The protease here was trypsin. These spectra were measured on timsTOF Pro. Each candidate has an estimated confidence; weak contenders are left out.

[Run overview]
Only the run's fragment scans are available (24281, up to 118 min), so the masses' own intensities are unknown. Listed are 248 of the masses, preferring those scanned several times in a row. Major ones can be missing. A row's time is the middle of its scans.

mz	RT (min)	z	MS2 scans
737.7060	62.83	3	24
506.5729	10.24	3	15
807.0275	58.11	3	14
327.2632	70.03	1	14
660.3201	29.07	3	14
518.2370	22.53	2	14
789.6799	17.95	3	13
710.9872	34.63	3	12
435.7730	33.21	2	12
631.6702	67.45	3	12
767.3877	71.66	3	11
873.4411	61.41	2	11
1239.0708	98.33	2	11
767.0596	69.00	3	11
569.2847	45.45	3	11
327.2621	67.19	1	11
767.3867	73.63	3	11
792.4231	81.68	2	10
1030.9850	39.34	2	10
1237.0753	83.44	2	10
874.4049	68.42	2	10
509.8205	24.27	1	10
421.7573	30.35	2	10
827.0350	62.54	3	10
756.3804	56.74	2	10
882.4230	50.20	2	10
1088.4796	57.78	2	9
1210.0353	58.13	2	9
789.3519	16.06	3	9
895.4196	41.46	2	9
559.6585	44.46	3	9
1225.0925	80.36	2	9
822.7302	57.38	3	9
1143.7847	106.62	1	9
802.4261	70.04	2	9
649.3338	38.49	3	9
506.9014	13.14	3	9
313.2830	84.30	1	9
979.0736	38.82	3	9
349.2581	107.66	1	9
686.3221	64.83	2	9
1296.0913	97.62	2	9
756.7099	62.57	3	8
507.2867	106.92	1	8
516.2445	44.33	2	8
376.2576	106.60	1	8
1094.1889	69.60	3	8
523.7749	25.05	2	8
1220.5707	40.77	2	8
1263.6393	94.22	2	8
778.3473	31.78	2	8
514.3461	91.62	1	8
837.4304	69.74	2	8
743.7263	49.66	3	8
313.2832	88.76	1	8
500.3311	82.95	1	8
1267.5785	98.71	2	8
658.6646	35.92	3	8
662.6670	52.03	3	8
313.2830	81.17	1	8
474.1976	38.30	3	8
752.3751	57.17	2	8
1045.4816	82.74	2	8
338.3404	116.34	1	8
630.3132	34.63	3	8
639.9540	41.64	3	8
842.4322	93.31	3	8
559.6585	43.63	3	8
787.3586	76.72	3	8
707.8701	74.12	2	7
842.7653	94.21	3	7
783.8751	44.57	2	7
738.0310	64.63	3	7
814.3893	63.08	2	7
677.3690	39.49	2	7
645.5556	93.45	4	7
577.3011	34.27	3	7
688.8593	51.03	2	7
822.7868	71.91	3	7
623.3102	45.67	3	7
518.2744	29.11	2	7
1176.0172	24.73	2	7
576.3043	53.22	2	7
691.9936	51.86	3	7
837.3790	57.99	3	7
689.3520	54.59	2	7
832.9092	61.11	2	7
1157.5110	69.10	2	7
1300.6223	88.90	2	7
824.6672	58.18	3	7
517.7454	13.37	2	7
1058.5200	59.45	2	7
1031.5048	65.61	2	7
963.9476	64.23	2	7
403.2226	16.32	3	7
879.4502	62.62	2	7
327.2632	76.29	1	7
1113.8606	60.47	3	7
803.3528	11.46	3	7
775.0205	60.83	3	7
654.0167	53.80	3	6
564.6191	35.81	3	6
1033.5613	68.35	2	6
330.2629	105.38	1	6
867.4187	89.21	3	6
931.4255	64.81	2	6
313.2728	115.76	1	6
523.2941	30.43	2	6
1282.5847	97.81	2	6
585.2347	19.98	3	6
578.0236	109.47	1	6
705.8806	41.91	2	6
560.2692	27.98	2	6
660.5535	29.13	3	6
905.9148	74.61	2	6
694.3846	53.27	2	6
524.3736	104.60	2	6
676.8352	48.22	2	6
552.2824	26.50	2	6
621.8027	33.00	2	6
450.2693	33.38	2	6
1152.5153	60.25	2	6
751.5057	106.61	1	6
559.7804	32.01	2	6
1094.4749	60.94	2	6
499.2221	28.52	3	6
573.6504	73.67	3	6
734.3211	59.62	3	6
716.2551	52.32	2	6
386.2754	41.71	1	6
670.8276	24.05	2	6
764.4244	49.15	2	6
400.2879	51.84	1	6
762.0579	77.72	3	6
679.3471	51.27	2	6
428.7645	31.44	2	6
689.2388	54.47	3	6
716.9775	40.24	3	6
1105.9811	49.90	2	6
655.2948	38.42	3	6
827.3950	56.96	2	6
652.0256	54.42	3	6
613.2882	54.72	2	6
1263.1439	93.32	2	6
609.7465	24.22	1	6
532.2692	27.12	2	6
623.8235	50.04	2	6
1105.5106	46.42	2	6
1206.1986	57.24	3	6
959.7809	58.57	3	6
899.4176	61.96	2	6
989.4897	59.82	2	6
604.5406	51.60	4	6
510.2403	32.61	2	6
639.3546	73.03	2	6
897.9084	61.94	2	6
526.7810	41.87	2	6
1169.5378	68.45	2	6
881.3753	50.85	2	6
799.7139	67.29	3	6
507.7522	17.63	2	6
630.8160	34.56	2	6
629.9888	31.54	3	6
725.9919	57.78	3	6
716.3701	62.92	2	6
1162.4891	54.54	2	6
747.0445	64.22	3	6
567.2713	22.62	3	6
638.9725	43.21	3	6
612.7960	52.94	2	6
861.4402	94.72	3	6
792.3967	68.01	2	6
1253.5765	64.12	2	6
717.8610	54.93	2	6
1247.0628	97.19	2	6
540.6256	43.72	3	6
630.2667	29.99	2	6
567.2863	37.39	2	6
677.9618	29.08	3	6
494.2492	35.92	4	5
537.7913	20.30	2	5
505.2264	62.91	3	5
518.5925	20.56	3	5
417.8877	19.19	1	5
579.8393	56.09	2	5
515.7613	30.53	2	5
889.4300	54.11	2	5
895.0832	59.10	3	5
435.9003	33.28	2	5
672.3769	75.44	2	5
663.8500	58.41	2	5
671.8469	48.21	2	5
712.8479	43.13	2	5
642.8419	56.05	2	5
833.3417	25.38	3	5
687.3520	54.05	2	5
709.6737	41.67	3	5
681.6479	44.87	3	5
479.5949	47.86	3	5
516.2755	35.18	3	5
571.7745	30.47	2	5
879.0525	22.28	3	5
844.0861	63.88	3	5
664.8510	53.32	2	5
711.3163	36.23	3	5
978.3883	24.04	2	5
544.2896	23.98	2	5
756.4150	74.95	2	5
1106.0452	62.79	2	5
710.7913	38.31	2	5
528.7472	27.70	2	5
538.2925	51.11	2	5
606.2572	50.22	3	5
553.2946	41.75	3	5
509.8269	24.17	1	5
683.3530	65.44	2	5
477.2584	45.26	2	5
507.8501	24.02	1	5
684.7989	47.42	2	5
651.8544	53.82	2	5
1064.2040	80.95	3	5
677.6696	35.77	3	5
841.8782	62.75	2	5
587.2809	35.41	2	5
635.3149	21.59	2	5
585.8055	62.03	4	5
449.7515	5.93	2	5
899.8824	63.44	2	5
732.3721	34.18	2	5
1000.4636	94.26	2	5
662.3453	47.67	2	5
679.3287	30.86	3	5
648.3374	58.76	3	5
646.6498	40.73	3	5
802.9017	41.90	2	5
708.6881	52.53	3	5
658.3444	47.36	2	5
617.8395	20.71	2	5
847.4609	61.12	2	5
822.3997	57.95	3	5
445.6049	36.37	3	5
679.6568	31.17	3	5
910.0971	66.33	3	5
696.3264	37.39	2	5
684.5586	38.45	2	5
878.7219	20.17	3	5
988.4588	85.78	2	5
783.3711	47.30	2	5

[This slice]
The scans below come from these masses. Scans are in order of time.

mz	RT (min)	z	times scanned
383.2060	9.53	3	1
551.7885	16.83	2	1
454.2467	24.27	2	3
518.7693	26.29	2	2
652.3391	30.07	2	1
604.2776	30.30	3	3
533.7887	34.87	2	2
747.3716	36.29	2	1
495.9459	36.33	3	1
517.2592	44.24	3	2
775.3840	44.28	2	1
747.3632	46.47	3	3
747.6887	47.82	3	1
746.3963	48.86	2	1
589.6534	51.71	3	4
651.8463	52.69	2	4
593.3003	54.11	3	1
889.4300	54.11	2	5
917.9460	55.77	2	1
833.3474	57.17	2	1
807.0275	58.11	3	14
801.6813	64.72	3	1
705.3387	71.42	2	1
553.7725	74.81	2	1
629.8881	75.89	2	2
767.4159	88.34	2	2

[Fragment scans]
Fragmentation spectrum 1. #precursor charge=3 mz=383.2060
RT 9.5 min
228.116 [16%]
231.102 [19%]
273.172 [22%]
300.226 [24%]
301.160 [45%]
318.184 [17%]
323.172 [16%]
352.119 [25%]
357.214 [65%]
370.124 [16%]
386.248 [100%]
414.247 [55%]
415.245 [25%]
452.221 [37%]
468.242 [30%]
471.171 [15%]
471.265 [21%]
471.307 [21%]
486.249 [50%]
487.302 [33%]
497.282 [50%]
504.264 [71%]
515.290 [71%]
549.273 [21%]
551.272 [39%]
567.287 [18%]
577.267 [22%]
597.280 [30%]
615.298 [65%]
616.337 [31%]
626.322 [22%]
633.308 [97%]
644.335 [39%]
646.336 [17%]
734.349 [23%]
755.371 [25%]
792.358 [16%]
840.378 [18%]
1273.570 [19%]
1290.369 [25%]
Interpretation: SRGITEEEVK, probability 90%
Peaks accounted for: a4 = 386.248, y5 = 633.308, y4 = 504.264, b5 = 515.290, y5-H2O = 615.298, y3-H2O = 357.214, b4 = 414.247, y4-H2O = 486.249, b5-H2O = 497.282, b3 = 301.160, b6 = 644.335, a6 = 616.337, b7-H2O = 755.371, y6 = 734.349, b6-H2O = 626.322

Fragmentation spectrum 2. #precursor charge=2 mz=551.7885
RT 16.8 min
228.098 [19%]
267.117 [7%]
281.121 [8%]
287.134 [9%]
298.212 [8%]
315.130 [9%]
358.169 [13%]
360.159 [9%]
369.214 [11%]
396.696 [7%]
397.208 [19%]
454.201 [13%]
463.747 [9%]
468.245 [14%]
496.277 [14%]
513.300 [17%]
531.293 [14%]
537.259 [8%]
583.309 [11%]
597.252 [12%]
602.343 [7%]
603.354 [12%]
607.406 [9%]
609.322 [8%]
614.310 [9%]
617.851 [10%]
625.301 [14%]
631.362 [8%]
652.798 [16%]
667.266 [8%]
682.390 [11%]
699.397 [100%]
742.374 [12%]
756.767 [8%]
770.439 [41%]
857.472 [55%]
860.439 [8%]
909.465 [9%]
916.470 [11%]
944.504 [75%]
Interpretation: SASSAPAEVVGK, probability 90%
Peaks accounted for: y7 = 699.397, y10 = 944.504, y9 = 857.472, y8 = 770.439, internal-PAEV = 397.208, b3-H2O = 228.098, y5-H2O = 513.300, internal-PAEVV = 496.277, b4-H2O = 315.130, y10-H2O++ = 463.747, y6 = 602.343

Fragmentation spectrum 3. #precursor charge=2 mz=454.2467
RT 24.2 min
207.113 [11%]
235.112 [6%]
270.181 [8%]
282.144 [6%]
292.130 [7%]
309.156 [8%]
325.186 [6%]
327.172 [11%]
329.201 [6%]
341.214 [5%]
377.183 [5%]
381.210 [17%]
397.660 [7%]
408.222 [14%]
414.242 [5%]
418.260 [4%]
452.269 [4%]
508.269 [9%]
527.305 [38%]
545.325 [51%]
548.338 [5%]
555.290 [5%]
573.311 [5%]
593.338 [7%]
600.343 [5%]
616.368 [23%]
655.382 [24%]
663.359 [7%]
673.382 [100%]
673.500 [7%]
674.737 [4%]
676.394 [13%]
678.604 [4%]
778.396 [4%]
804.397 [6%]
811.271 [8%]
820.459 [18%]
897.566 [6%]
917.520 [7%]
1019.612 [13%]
Interpretation: SFGAPTVTK, probability 99%
Peaks accounted for: y7 = 673.382, y5 = 545.325, y7-H2O = 655.382, y6 = 616.368, y8 = 820.459, a2 = 207.113, b3 = 292.130, b2 = 235.112

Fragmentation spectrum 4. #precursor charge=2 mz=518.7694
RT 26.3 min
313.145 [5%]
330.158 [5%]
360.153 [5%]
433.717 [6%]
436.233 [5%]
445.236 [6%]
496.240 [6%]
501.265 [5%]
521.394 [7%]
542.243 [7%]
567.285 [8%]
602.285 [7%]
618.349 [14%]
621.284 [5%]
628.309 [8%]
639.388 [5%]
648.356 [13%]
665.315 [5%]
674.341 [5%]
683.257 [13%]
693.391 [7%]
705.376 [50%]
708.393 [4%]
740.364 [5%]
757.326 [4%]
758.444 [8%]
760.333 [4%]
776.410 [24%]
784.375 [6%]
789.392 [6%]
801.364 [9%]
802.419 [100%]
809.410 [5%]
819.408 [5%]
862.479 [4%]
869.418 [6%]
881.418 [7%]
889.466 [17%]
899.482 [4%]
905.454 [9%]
Interpretation: FSPSGTEALK, probability 90%
Peaks accounted for: y8 = 802.419, y7 = 705.376, y9 = 889.466, y6 = 618.349, y9++ = 445.236, y9-H2O++ = 436.233

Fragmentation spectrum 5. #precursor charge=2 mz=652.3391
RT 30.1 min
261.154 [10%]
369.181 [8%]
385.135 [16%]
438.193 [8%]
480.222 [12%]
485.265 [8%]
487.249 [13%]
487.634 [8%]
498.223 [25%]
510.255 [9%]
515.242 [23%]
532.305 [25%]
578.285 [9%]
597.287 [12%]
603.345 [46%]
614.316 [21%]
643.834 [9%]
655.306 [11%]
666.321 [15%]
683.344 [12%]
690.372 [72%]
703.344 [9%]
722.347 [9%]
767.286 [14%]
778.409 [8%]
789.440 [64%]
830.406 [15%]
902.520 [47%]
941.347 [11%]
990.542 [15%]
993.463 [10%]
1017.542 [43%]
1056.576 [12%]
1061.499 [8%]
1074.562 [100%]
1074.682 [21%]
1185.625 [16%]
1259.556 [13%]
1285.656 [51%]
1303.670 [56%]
Interpretation: TQGDLVSAGTINK, probability 99%
Peaks accounted for: y11 = 1074.562, y7 = 690.372, y8 = 789.440, prec = 1303.670, y9 = 902.520, y6 = 603.345, y10 = 1017.542, b5-NH3 = 498.223, y5 = 532.305, b5 = 515.242, b6 = 614.316, b4-NH3 = 385.135, a5 = 487.249, b6-NH3 = 597.287, y11-H2O = 1056.576, y2 = 261.154, prec-NH3++ = 643.834

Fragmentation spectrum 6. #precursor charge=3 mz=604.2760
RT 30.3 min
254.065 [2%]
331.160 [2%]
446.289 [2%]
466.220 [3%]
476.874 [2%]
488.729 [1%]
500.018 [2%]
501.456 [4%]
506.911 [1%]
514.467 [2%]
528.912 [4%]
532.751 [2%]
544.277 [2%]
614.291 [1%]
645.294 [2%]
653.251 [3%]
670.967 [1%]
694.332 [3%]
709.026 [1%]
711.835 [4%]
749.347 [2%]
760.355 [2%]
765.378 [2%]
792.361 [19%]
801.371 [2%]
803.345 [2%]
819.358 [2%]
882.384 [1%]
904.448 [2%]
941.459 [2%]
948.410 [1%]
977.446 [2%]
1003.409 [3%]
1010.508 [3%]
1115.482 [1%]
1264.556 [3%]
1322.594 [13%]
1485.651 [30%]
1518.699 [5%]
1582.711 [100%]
Interpretation: EVPYYRPSPDSPEM[Oxidation]K, probability 60%
Peaks accounted for: y13 = 1582.711, y12 = 1485.651, y11 = 1322.594, y7 = 819.358

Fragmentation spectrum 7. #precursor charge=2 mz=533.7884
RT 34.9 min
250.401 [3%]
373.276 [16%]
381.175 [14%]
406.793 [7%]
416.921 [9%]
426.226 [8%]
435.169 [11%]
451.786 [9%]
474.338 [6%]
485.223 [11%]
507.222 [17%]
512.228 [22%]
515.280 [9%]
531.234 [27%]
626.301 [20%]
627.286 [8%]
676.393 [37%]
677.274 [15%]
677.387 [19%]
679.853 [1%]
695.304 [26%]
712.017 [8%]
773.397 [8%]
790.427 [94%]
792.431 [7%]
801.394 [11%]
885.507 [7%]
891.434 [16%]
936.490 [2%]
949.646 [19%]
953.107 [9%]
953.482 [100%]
Interpretation: IYNSDTILK, probability 99%
Peaks accounted for: y8 = 953.482, y7 = 790.427, y6 = 676.393, y3 = 373.276, b6-NH3 = 677.274, y7-NH3 = 773.397, y4 = 474.338

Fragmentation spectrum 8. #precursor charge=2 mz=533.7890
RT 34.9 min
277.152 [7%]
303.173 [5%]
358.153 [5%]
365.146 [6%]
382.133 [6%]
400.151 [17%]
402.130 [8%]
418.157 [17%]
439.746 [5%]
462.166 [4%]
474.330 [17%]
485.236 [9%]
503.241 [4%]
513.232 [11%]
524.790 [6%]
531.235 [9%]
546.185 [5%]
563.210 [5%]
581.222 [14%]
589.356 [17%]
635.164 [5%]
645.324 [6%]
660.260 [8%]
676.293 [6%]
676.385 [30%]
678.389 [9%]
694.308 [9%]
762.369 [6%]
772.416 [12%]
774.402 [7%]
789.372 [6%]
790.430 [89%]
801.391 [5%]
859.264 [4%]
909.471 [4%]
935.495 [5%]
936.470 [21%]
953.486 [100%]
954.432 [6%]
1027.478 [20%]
Same precursor as scan 7 and at about the same time. Recurring here: scan 7's y4, y6, y7 and y8.
Interpretation: IYNSDTILK, probability 99%
Peaks accounted for: y8 = 953.486, y7 = 790.430, y6 = 676.385, y8-NH3 = 936.470, y5 = 589.356, internal-NSDT = 418.157, y4 = 474.330, y7-H2O = 772.416, b6 = 694.308, b2 = 277.152, prec-H2O++ = 524.790, b6-H2O = 676.293, b7-H2O = 789.372, internal-YNS = 365.146, y8-H2O = 935.495

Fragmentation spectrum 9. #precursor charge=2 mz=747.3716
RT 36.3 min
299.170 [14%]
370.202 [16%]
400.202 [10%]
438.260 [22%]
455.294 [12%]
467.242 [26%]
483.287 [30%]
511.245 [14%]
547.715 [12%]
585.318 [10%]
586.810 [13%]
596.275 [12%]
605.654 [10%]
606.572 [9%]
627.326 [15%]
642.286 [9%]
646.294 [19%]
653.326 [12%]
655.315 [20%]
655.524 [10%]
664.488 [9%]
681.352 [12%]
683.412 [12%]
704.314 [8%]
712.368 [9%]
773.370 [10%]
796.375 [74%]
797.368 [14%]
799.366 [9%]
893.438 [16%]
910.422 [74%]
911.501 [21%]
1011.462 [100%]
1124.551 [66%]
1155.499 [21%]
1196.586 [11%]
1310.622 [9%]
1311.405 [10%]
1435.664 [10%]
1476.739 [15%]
Interpretation: ALNALTNPSTNSYK, probability 99%
Peaks accounted for: y9 = 1011.462, y8 = 910.422, y7 = 796.375, y10 = 1124.551, b5 = 483.287, y12++ = 655.315, b4 = 370.202, y4 = 511.245, b3 = 299.170, b7-NH3 = 681.352, a5 = 455.294

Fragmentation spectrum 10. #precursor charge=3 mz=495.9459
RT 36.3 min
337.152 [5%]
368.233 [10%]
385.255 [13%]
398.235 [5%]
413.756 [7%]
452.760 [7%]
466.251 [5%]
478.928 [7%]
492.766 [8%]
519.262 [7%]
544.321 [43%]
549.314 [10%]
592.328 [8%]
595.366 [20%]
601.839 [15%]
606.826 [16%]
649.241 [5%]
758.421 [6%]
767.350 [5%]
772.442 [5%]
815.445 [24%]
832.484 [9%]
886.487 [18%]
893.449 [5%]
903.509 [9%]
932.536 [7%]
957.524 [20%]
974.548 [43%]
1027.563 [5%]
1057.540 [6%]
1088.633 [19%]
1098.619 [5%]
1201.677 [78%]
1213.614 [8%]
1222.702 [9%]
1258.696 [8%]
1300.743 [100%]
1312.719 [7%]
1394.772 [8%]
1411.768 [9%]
Interpretation: GQVNLAAGYARPIR, probability 99%
Peaks accounted for: y12 = 1300.743, y11 = 1201.677, y10++ = 544.321, y9 = 974.548, y7-NH3 = 815.445, y5-NH3 = 595.366, y9-NH3 = 957.524, y8-NH3 = 886.487, y3 = 385.255, y3-NH3 = 368.233, y13-NH3 = 1411.768, y8 = 903.509, y7 = 832.484, y6-NH3 = 758.421

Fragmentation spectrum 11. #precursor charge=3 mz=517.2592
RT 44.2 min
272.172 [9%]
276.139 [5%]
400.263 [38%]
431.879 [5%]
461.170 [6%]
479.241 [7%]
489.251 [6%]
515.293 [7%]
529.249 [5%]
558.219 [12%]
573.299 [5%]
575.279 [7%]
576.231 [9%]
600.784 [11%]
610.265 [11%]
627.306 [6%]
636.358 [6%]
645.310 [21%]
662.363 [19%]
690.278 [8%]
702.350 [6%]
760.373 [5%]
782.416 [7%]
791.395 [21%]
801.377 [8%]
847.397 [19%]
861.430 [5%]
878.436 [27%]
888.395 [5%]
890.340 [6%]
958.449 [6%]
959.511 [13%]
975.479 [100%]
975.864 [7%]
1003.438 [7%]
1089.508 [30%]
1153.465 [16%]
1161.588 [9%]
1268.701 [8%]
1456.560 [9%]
Interpretation: FLAENPSEFDPRK, probability 99%
Peaks accounted for: y8 = 975.479, y3 = 400.263, y9 = 1089.508, y7 = 878.436, y6 = 791.395, y11++ = 645.310, y5 = 662.363, y10-H2O++ = 600.784, internal-PSEFD = 576.231, y4 = 515.293, b5 = 575.279, y8-H2O++ = 479.241, y8-NH3 = 958.449, b8 = 888.395

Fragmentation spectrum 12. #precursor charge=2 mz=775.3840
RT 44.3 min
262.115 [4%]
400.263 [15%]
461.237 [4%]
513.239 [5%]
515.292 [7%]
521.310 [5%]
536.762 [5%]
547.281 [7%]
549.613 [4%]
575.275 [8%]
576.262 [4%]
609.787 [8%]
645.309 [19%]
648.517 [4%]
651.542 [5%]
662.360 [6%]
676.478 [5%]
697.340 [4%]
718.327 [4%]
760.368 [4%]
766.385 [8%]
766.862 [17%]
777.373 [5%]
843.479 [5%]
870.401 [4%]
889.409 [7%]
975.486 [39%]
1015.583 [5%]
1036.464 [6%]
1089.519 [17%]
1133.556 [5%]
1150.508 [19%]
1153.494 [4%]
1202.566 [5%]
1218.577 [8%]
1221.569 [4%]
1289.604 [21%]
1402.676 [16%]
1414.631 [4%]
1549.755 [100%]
Same neutral mass as scan 11, in a different charge state and at about the same time. Shared peaks include that scan's b5, y3, y4, y5, y8, y9 and y11++.
Interpretation: FLAENPSEFDPRK, probability 99%
Peaks accounted for: prec = 1549.755, y8 = 975.486, y11 = 1289.604, y11++ = 645.309, b10 = 1150.508, y9 = 1089.519, prec-NH3++ = 766.862, y12 = 1402.676, y3 = 400.263, b5 = 575.275, y10++ = 609.787, y10 = 1218.577, prec-H2O++ = 766.385, a5 = 547.281, y4 = 515.292, y5 = 662.360, y9-NH3++ = 536.762, b8-H2O = 870.401, b4 = 461.237

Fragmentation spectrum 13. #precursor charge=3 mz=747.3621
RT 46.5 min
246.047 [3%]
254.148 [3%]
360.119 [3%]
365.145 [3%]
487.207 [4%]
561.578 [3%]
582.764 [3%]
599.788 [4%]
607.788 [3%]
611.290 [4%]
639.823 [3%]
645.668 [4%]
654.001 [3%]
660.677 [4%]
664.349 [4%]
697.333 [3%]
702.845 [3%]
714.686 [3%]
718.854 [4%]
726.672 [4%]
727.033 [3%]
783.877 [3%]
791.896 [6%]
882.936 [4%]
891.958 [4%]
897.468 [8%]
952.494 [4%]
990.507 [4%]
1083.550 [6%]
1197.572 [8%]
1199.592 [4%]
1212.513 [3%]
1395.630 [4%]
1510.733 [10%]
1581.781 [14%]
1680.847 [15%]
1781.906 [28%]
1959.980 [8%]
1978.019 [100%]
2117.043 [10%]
Interpretation: DM[Oxidation]PVTVAVDVNGESVHTTGPAK, probability 90%
Peaks accounted for: y20 = 1978.019, y18 = 1781.906, y17 = 1680.847, y16 = 1581.781, y15 = 1510.733, y12 = 1197.572, y9 = 897.468, y20-H2O = 1959.980, y11 = 1083.550, y18-NH3++ = 882.936, y13-H2O++ = 639.823, b3 = 360.119, y14-H2O++ = 697.333

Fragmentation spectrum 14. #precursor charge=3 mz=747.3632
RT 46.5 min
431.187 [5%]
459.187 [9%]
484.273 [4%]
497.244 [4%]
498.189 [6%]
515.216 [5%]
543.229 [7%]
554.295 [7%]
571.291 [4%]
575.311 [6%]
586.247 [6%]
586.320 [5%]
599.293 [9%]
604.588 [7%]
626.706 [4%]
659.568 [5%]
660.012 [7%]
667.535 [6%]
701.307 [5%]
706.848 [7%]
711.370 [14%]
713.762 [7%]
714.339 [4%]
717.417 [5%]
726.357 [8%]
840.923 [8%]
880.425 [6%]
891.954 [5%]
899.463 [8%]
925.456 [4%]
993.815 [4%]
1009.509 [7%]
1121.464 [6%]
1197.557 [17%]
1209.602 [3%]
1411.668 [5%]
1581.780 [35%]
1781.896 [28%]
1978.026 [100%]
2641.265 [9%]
The same precursor as scan 13 and at about the same time. The peaks in common include that scan's y16, y18 and y20.
Interpretation: DM[Oxidation]PVTVAVDVNGESVHTTGPAK, probability 90%
Peaks accounted for: y20 = 1978.026, y16 = 1581.780, y18 = 1781.896, b12-NH3 = 1197.557, y7 = 711.370, b4 = 459.187, y12++ = 599.293, y17++ = 840.923, y20+++ = 660.012, y14 = 1411.668

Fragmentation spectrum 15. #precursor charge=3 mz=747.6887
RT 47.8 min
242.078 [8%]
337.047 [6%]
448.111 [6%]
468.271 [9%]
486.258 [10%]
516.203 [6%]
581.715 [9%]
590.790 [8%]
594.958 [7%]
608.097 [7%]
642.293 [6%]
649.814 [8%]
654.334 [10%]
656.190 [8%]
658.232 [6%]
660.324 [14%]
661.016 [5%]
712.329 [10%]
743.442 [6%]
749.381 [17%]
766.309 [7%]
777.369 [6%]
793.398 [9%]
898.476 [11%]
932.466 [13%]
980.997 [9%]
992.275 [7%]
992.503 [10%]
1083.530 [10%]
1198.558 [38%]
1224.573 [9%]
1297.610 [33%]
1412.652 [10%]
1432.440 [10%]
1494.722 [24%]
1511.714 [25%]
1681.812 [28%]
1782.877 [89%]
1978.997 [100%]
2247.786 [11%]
Compared with scan 14, this peptide measures about 0.98 Da heavier. Shifted by that mass: that scan's y14 to 1412.652, y18 to 1782.877, y20 to 1978.997.
Interpretation: DM[Oxidation]PVTVAVDVN[Deamidated]GESVHTTGPAK, probability 85%
Peaks accounted for: y20 = 1978.997, y18 = 1782.877, y12 = 1198.558, y13 = 1297.610, y17 = 1681.812, y15 = 1511.714, y19-H2O++ = 932.466, y11 = 1083.530, y14 = 1412.652, b7-H2O = 712.329, y8-NH3 = 793.398, y20-H2O++ = 980.997

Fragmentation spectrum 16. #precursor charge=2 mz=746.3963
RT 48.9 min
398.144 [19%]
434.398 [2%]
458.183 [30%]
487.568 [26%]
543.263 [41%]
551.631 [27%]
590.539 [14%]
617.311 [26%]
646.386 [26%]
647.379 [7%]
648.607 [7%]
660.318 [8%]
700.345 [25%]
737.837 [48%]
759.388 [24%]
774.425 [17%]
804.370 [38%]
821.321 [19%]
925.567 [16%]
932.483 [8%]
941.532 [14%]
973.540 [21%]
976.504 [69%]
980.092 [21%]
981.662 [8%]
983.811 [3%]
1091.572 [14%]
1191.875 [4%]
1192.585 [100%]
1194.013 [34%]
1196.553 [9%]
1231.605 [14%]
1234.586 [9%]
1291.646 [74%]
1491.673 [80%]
Interpretation: SIVTDTTQSAVELK, probability 90%
Peaks accounted for: y11 = 1192.585, y12 = 1291.646, b6 = 617.311, y6 = 646.386, b7-H2O = 700.345, y7 = 774.425, y10 = 1091.572

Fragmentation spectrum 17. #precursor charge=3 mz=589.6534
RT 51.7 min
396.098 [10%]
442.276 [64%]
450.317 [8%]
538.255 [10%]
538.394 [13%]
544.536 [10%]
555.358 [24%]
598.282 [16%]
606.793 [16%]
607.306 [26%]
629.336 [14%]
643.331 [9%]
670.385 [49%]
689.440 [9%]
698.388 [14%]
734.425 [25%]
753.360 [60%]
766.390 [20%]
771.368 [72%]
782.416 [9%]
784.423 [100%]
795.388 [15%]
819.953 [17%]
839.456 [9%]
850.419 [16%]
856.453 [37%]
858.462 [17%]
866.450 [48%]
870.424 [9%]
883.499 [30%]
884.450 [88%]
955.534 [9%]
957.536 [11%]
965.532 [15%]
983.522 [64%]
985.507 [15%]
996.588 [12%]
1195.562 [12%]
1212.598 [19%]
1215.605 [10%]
Interpretation: EGNVRSQIVNDLPLGR, probability 90%
Peaks accounted for: y7 = 784.423, b8 = 884.450, b7 = 771.368, b9 = 983.522, y4 = 442.276, b7-H2O = 753.360, y6 = 670.385, b8-H2O = 866.450, y8 = 883.499, y5 = 555.358, b11 = 1212.598, b11++ = 606.793, b11-NH3++ = 598.282, b9-H2O = 965.532, b11-NH3 = 1195.562, y9 = 996.588

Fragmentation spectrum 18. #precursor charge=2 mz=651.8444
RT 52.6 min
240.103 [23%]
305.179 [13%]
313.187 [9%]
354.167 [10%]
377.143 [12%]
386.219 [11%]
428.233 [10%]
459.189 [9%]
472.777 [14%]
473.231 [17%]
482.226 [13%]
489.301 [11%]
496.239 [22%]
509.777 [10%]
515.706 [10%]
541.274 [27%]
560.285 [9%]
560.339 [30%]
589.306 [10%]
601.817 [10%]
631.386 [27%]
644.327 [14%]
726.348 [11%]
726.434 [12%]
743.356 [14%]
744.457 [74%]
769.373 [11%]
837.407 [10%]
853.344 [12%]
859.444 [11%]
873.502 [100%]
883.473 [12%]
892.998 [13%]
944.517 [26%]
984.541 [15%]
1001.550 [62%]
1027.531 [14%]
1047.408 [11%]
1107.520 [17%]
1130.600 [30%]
Interpretation: TAEQEIAALASAK, probability 99%
Peaks accounted for: y9 = 873.502, y8 = 744.457, y10 = 1001.550, y11 = 1130.600, y6 = 560.339, y10-NH3 = 984.541, b7 = 743.356, y3 = 305.179, y5 = 489.301

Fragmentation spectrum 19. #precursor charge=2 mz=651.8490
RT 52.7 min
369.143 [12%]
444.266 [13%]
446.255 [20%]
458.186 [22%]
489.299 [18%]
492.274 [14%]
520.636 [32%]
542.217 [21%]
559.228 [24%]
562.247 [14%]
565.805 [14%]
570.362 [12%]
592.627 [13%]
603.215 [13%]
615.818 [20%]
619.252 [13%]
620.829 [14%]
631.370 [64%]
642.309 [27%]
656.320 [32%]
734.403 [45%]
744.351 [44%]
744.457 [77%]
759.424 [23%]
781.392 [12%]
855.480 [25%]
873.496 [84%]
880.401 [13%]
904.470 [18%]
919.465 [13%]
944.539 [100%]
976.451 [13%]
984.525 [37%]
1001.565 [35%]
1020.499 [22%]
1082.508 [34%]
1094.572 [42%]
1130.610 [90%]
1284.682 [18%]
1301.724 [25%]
The same precursor as scan 18 and at about the same time. Recurring here: scan 18's y5, y8, y9, y10 and y11.
Interpretation: TAEQEIAALASAK, probability 99%
Peaks accounted for: y11 = 1130.610, y9 = 873.496, y8 = 744.457, y7 = 631.370, y10-NH3 = 984.525, y10 = 1001.565, y9-H2O = 855.480, b5 = 559.228, internal-AEQE = 458.186, b5-NH3 = 542.217, y5 = 489.299, y10-H2O++ = 492.274, y11++ = 565.805

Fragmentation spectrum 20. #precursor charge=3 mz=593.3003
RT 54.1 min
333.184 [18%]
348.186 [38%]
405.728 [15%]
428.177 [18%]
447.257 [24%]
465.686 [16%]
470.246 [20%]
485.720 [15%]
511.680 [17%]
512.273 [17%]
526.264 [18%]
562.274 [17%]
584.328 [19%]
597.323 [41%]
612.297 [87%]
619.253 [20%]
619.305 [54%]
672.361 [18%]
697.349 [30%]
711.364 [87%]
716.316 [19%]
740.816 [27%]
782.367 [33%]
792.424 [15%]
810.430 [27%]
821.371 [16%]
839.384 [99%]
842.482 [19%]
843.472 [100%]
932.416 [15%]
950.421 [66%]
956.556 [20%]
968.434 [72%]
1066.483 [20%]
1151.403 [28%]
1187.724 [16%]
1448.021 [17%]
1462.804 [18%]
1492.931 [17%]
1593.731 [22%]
Interpretation: IANPTDVVEGYGDVSNK, probability 90%
Peaks accounted for: y8 = 839.384, b7 = 711.364, b6 = 612.297, y9 = 968.434, y9-H2O = 950.421, y6 = 619.305, y3 = 348.186, y7 = 782.367, b8 = 810.430, y4 = 447.257, y15 = 1593.731, internal-NPTD = 428.177, y5 = 562.274, internal-PTDVV = 512.273, y8-H2O = 821.371, b8-H2O = 792.424

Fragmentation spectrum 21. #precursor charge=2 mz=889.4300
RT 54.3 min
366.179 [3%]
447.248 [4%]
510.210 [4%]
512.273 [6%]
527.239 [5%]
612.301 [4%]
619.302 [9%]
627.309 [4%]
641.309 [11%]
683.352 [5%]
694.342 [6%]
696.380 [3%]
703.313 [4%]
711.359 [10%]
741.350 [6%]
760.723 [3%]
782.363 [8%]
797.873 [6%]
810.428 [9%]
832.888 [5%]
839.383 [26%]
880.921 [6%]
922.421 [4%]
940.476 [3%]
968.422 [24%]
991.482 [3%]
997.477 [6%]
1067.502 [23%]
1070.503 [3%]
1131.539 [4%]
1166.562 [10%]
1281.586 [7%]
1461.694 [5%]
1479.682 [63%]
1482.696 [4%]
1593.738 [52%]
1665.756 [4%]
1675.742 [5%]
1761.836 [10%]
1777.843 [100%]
Same neutral mass as scan 20, at another charge and at about the same time. The peaks in common include scan 20's b7, b8, y4, y6, y7, y8, y9 and y15.
Interpretation: IANPTDVVEGYGDVSNK, probability 99%
Peaks accounted for: prec = 1777.843, y14 = 1479.682, y15 = 1593.738, y8 = 839.383, y9 = 968.422, y10 = 1067.502, y12++ = 641.309, y11 = 1166.562, b7 = 711.359, b8 = 810.428, y6 = 619.302, y7 = 782.363, y12 = 1281.586, b7-NH3 = 694.342, prec-NH3++ = 880.921, y14-H2O = 1461.694, y16++ = 832.888, b6 = 612.301, y4 = 447.248

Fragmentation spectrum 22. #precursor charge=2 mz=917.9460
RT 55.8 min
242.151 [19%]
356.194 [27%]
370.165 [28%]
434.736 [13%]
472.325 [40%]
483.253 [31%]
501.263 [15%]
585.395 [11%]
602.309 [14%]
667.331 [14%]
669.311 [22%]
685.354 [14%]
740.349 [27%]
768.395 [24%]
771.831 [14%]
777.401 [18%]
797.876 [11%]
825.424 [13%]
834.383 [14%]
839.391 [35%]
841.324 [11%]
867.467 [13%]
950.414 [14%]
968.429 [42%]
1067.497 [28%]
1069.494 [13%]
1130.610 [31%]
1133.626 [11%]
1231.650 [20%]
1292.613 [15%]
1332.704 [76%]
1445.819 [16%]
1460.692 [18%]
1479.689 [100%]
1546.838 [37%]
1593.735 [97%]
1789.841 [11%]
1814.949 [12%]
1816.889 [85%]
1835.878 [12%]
Interpretation: [Carbamidomethyl]-IANPTDVVEGYGDVSNK, probability 40%
Peaks accounted for: y14 = 1479.689, y15 = 1593.735, y9 = 968.429, y8 = 839.391, y10 = 1067.497, b3 = 356.194, y14++ = 740.349, b7 = 768.395, b6 = 669.311, b2 = 242.151, y9-H2O = 950.414, b8 = 867.467

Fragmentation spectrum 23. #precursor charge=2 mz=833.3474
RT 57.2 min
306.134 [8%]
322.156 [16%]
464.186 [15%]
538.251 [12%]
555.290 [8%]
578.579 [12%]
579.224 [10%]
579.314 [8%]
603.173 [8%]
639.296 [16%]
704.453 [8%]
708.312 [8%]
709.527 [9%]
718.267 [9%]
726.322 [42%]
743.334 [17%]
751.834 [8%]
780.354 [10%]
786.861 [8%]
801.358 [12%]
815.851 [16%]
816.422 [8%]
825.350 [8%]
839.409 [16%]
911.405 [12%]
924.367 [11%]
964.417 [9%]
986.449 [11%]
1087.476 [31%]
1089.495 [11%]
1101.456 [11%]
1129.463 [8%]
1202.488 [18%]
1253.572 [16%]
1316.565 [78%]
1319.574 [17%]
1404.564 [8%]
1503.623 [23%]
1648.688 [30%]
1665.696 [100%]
Interpretation: YWNDTM[Oxidation]LSTFEDK, probability 99%
Peaks accounted for: prec = 1665.696, y11 = 1316.565, y6 = 726.322, y9 = 1087.476, a2 = 322.156, y7 = 839.409, y5 = 639.296, b3 = 464.186, prec-CH4SO++ = 801.358, y4 = 538.251, y8 = 986.449, b4 = 579.224, y12++ = 751.834, y6-H2O = 708.312, b11 = 1404.564

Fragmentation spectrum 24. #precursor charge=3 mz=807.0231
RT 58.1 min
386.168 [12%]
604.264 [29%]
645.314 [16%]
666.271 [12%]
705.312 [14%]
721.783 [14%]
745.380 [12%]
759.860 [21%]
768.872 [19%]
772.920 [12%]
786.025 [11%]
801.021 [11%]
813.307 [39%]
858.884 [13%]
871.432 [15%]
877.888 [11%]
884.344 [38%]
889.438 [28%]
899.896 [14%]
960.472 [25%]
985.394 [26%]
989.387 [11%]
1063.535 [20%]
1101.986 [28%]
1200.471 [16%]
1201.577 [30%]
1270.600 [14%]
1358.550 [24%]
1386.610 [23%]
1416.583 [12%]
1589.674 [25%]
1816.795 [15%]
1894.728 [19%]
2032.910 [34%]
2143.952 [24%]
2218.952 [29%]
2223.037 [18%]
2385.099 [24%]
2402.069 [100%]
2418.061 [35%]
Interpretation: AQGEAFTALATSASQTAM[Oxidation]DEM[Oxidation]QK, probability 99%
Peaks accounted for: y6 = 813.307, y7 = 884.344, b13-H2O = 1201.577, b6 = 604.264, y21-NH3++ = 1101.986, b9 = 889.438, y8 = 985.394, b10 = 960.472, y12 = 1358.550, y10 = 1200.471, b9-H2O = 871.432, y17-NH3++ = 899.896, y13-NH3++ = 721.783, b7 = 705.312, b4 = 386.168, y5 = 666.271, prec-H2O+++ = 801.021

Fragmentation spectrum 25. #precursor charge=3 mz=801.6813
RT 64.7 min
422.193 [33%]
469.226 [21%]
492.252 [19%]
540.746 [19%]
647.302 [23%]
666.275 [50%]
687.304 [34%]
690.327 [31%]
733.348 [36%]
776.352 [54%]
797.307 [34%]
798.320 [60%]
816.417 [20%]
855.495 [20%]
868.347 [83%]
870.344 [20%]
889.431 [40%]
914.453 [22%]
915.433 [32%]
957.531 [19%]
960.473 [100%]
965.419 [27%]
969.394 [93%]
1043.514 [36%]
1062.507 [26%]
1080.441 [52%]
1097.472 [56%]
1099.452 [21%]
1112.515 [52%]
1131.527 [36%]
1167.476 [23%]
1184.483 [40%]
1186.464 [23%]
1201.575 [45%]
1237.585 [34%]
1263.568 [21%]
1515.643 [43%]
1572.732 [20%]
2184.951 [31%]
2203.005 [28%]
Compared with scan 24, the neutral mass is about 16.03 Da lighter. Shared peaks include scan 24's b9, b10 and y5.
Interpretation: AQGEAFTALATSASQTAMDEM[Oxidation]QK, probability 85%
Peaks accounted for: b10 = 960.473, y8 = 969.394, y7 = 868.347, b8 = 776.352, y5 = 666.275, b13-H2O = 1201.575, y10 = 1184.483, b9 = 889.431, b12-NH3 = 1131.527, b11-H2O = 1043.514, b7-H2O = 687.304, y6 = 797.307, y18-NH3++ = 965.419

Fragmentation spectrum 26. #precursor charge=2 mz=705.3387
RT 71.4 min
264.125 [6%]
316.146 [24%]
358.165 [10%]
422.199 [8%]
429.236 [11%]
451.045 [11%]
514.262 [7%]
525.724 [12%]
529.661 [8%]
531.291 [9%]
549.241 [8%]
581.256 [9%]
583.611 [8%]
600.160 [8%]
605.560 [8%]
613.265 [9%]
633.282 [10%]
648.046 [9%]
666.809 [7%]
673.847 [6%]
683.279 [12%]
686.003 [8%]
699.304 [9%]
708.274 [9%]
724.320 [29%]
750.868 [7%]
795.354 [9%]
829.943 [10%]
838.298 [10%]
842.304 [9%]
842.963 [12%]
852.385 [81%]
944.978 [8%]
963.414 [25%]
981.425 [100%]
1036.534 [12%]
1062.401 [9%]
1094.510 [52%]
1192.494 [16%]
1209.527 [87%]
Interpretation: SLDIEGADFWEK, probability 90%
Peaks accounted for: y8 = 981.425, y10 = 1209.527, y7 = 852.385, y9 = 1094.510, y5 = 724.320, y8-H2O = 963.414, b3 = 316.146, y10-NH3 = 1192.494, b4 = 429.236, y6 = 795.354

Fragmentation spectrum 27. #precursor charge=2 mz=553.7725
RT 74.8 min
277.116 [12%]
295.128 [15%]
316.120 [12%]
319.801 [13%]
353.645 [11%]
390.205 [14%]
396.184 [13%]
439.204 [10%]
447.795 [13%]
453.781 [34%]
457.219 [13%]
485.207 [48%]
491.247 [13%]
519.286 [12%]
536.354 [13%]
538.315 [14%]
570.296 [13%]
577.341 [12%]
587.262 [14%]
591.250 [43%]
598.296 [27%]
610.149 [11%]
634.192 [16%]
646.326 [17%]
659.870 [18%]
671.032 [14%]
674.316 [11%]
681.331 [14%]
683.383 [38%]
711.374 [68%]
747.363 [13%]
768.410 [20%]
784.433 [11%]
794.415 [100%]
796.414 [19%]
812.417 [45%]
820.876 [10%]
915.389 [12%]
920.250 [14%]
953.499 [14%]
Interpretation: HAFELLTFE, probability 95%
Peaks accounted for: b7-H2O = 794.415, b6 = 711.374, b4 = 485.207, b7 = 812.417, a6 = 683.383, b5 = 598.296, y2 = 295.128, a5 = 570.296, y4-H2O = 491.247, y3 = 396.184, a4 = 457.219, y2-H2O = 277.116, a7 = 784.433

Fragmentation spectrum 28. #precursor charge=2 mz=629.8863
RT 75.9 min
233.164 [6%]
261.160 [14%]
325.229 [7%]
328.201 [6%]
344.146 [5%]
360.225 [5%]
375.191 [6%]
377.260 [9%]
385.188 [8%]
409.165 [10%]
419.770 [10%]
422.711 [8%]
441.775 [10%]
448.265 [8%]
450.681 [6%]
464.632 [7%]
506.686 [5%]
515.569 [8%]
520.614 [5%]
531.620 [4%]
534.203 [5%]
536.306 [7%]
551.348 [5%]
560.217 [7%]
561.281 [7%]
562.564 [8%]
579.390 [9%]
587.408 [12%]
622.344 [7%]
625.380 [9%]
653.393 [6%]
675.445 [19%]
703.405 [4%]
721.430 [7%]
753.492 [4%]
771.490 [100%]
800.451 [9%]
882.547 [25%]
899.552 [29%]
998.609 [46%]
Interpretation: LFVQPLITSLK, probability 90%
Peaks accounted for: y7 = 771.490, y9 = 998.609, y8 = 899.552, b2 = 261.160, y8-NH3++ = 441.775, y4 = 448.265, a2 = 233.164, b3 = 360.225, y7-H2O = 753.492

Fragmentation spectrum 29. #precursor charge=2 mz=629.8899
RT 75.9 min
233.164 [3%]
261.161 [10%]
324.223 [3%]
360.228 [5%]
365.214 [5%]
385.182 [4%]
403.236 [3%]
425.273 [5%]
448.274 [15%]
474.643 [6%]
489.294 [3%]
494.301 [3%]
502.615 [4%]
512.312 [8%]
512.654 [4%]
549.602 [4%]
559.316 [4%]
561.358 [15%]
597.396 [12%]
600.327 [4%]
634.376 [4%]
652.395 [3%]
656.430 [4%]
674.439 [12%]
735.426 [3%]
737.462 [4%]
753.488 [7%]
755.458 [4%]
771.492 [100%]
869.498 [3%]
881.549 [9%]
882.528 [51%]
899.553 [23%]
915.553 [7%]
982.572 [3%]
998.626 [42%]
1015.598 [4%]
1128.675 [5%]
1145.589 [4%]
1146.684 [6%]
Same precursor as scan 28 and at about the same time. Shared peaks include scan 28's b2, b3, y4, y7, y8 and y9.
Interpretation: LFVQPLITSLK, probability 99%
Peaks accounted for: y7 = 771.492, y8-NH3 = 882.528, y9 = 998.626, y8 = 899.553, y5 = 561.358, y4 = 448.274, y6 = 674.439, b2 = 261.161, y8-H2O = 881.549, y7-H2O = 753.488, internal-PLIT = 425.273, y10-NH3 = 1128.675, b3 = 360.228, y6-H2O = 656.430, a2 = 233.164, b9-NH3 = 982.572

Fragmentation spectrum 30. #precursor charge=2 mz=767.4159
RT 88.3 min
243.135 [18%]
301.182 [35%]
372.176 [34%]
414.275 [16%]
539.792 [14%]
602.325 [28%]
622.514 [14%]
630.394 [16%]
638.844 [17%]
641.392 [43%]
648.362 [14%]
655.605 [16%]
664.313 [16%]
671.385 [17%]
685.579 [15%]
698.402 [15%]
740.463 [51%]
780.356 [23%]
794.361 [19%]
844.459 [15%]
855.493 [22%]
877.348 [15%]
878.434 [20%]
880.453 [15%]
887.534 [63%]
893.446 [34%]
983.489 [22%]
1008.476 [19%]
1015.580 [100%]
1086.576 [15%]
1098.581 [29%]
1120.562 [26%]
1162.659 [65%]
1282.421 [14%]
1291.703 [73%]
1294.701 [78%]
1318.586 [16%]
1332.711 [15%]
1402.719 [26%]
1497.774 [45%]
Interpretation: IEEFGAFVNLLPGK, probability 99%
Peaks accounted for: y10 = 1015.580, y12 = 1291.703, y11 = 1162.659, y8 = 887.534, y7 = 740.463, y6 = 641.392, y3 = 301.182, b3 = 372.176, b8 = 893.446, y13-H2O = 1402.719, b10 = 1120.562, b7 = 794.361, b2 = 243.135, y4 = 414.275

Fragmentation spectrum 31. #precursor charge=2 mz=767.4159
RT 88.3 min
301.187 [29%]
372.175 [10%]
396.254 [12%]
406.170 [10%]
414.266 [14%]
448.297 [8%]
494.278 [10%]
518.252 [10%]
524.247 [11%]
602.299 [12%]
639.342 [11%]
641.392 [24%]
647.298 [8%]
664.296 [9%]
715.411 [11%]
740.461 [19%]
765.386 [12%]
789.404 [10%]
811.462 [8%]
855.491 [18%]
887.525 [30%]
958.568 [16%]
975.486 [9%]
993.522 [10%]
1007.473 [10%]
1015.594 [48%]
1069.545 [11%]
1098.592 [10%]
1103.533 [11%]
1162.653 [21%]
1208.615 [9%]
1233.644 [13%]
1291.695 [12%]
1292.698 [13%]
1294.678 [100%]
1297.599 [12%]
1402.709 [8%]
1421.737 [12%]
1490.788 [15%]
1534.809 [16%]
The same precursor as scan 30 and at about the same time. Shared peaks include scan 30's y3, y4, y6, y7, y8, y10, y11 and y12.
Interpretation: IEEFGAFVNLLPGK, probability 99%
Peaks accounted for: y10 = 1015.594, y8 = 887.525, y3 = 301.187, y6 = 641.392, y11 = 1162.653, y7 = 740.461, y9 = 958.568, y4 = 414.266, b11 = 1233.644, y12 isotope = 1292.698, y12 = 1291.695, b10-NH3 = 1103.533, b9 = 1007.473, b3 = 372.175, b6 = 647.298, y13-H2O = 1402.709

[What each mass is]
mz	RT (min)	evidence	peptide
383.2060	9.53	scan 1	SRGITEEEVK
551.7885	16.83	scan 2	SASSAPAEVVGK
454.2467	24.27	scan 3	SFGAPTVTK
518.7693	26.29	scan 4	FSPSGTEALK
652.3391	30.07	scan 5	TQGDLVSAGTINK
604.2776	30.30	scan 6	EVPYYRPSPDSPEM[Oxidation]K (uncertain)
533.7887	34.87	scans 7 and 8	IYNSDTILK
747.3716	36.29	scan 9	ALNALTNPSTNSYK
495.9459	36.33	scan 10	GQVNLAAGYARPIR
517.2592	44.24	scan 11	FLAENPSEFDPRK
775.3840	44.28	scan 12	FLAENPSEFDPRK
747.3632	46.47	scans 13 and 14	DM[Oxidation]PVTVAVDVNGESVHTTGPAK
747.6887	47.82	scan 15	DM[Oxidation]PVTVAVDVN[Deamidated]GESVHTTGPAK
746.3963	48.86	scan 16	SIVTDTTQSAVELK
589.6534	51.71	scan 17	EGNVRSQIVNDLPLGR
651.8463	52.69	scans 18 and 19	TAEQEIAALASAK
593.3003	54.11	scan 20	IANPTDVVEGYGDVSNK
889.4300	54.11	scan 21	IANPTDVVEGYGDVSNK
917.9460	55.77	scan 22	[Carbamidomethyl]-IANPTDVVEGYGDVSNK (only a guess)
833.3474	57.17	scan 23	YWNDTM[Oxidation]LSTFEDK
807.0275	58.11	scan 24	AQGEAFTALATSASQTAM[Oxidation]DEM[Oxidation]QK
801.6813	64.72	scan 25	AQGEAFTALATSASQTAMDEM[Oxidation]QK
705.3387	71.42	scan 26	SLDIEGADFWEK
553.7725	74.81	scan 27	HAFELLTFE
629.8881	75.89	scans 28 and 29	LFVQPLITSLK
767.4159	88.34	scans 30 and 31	IEEFGAFVNLLPGK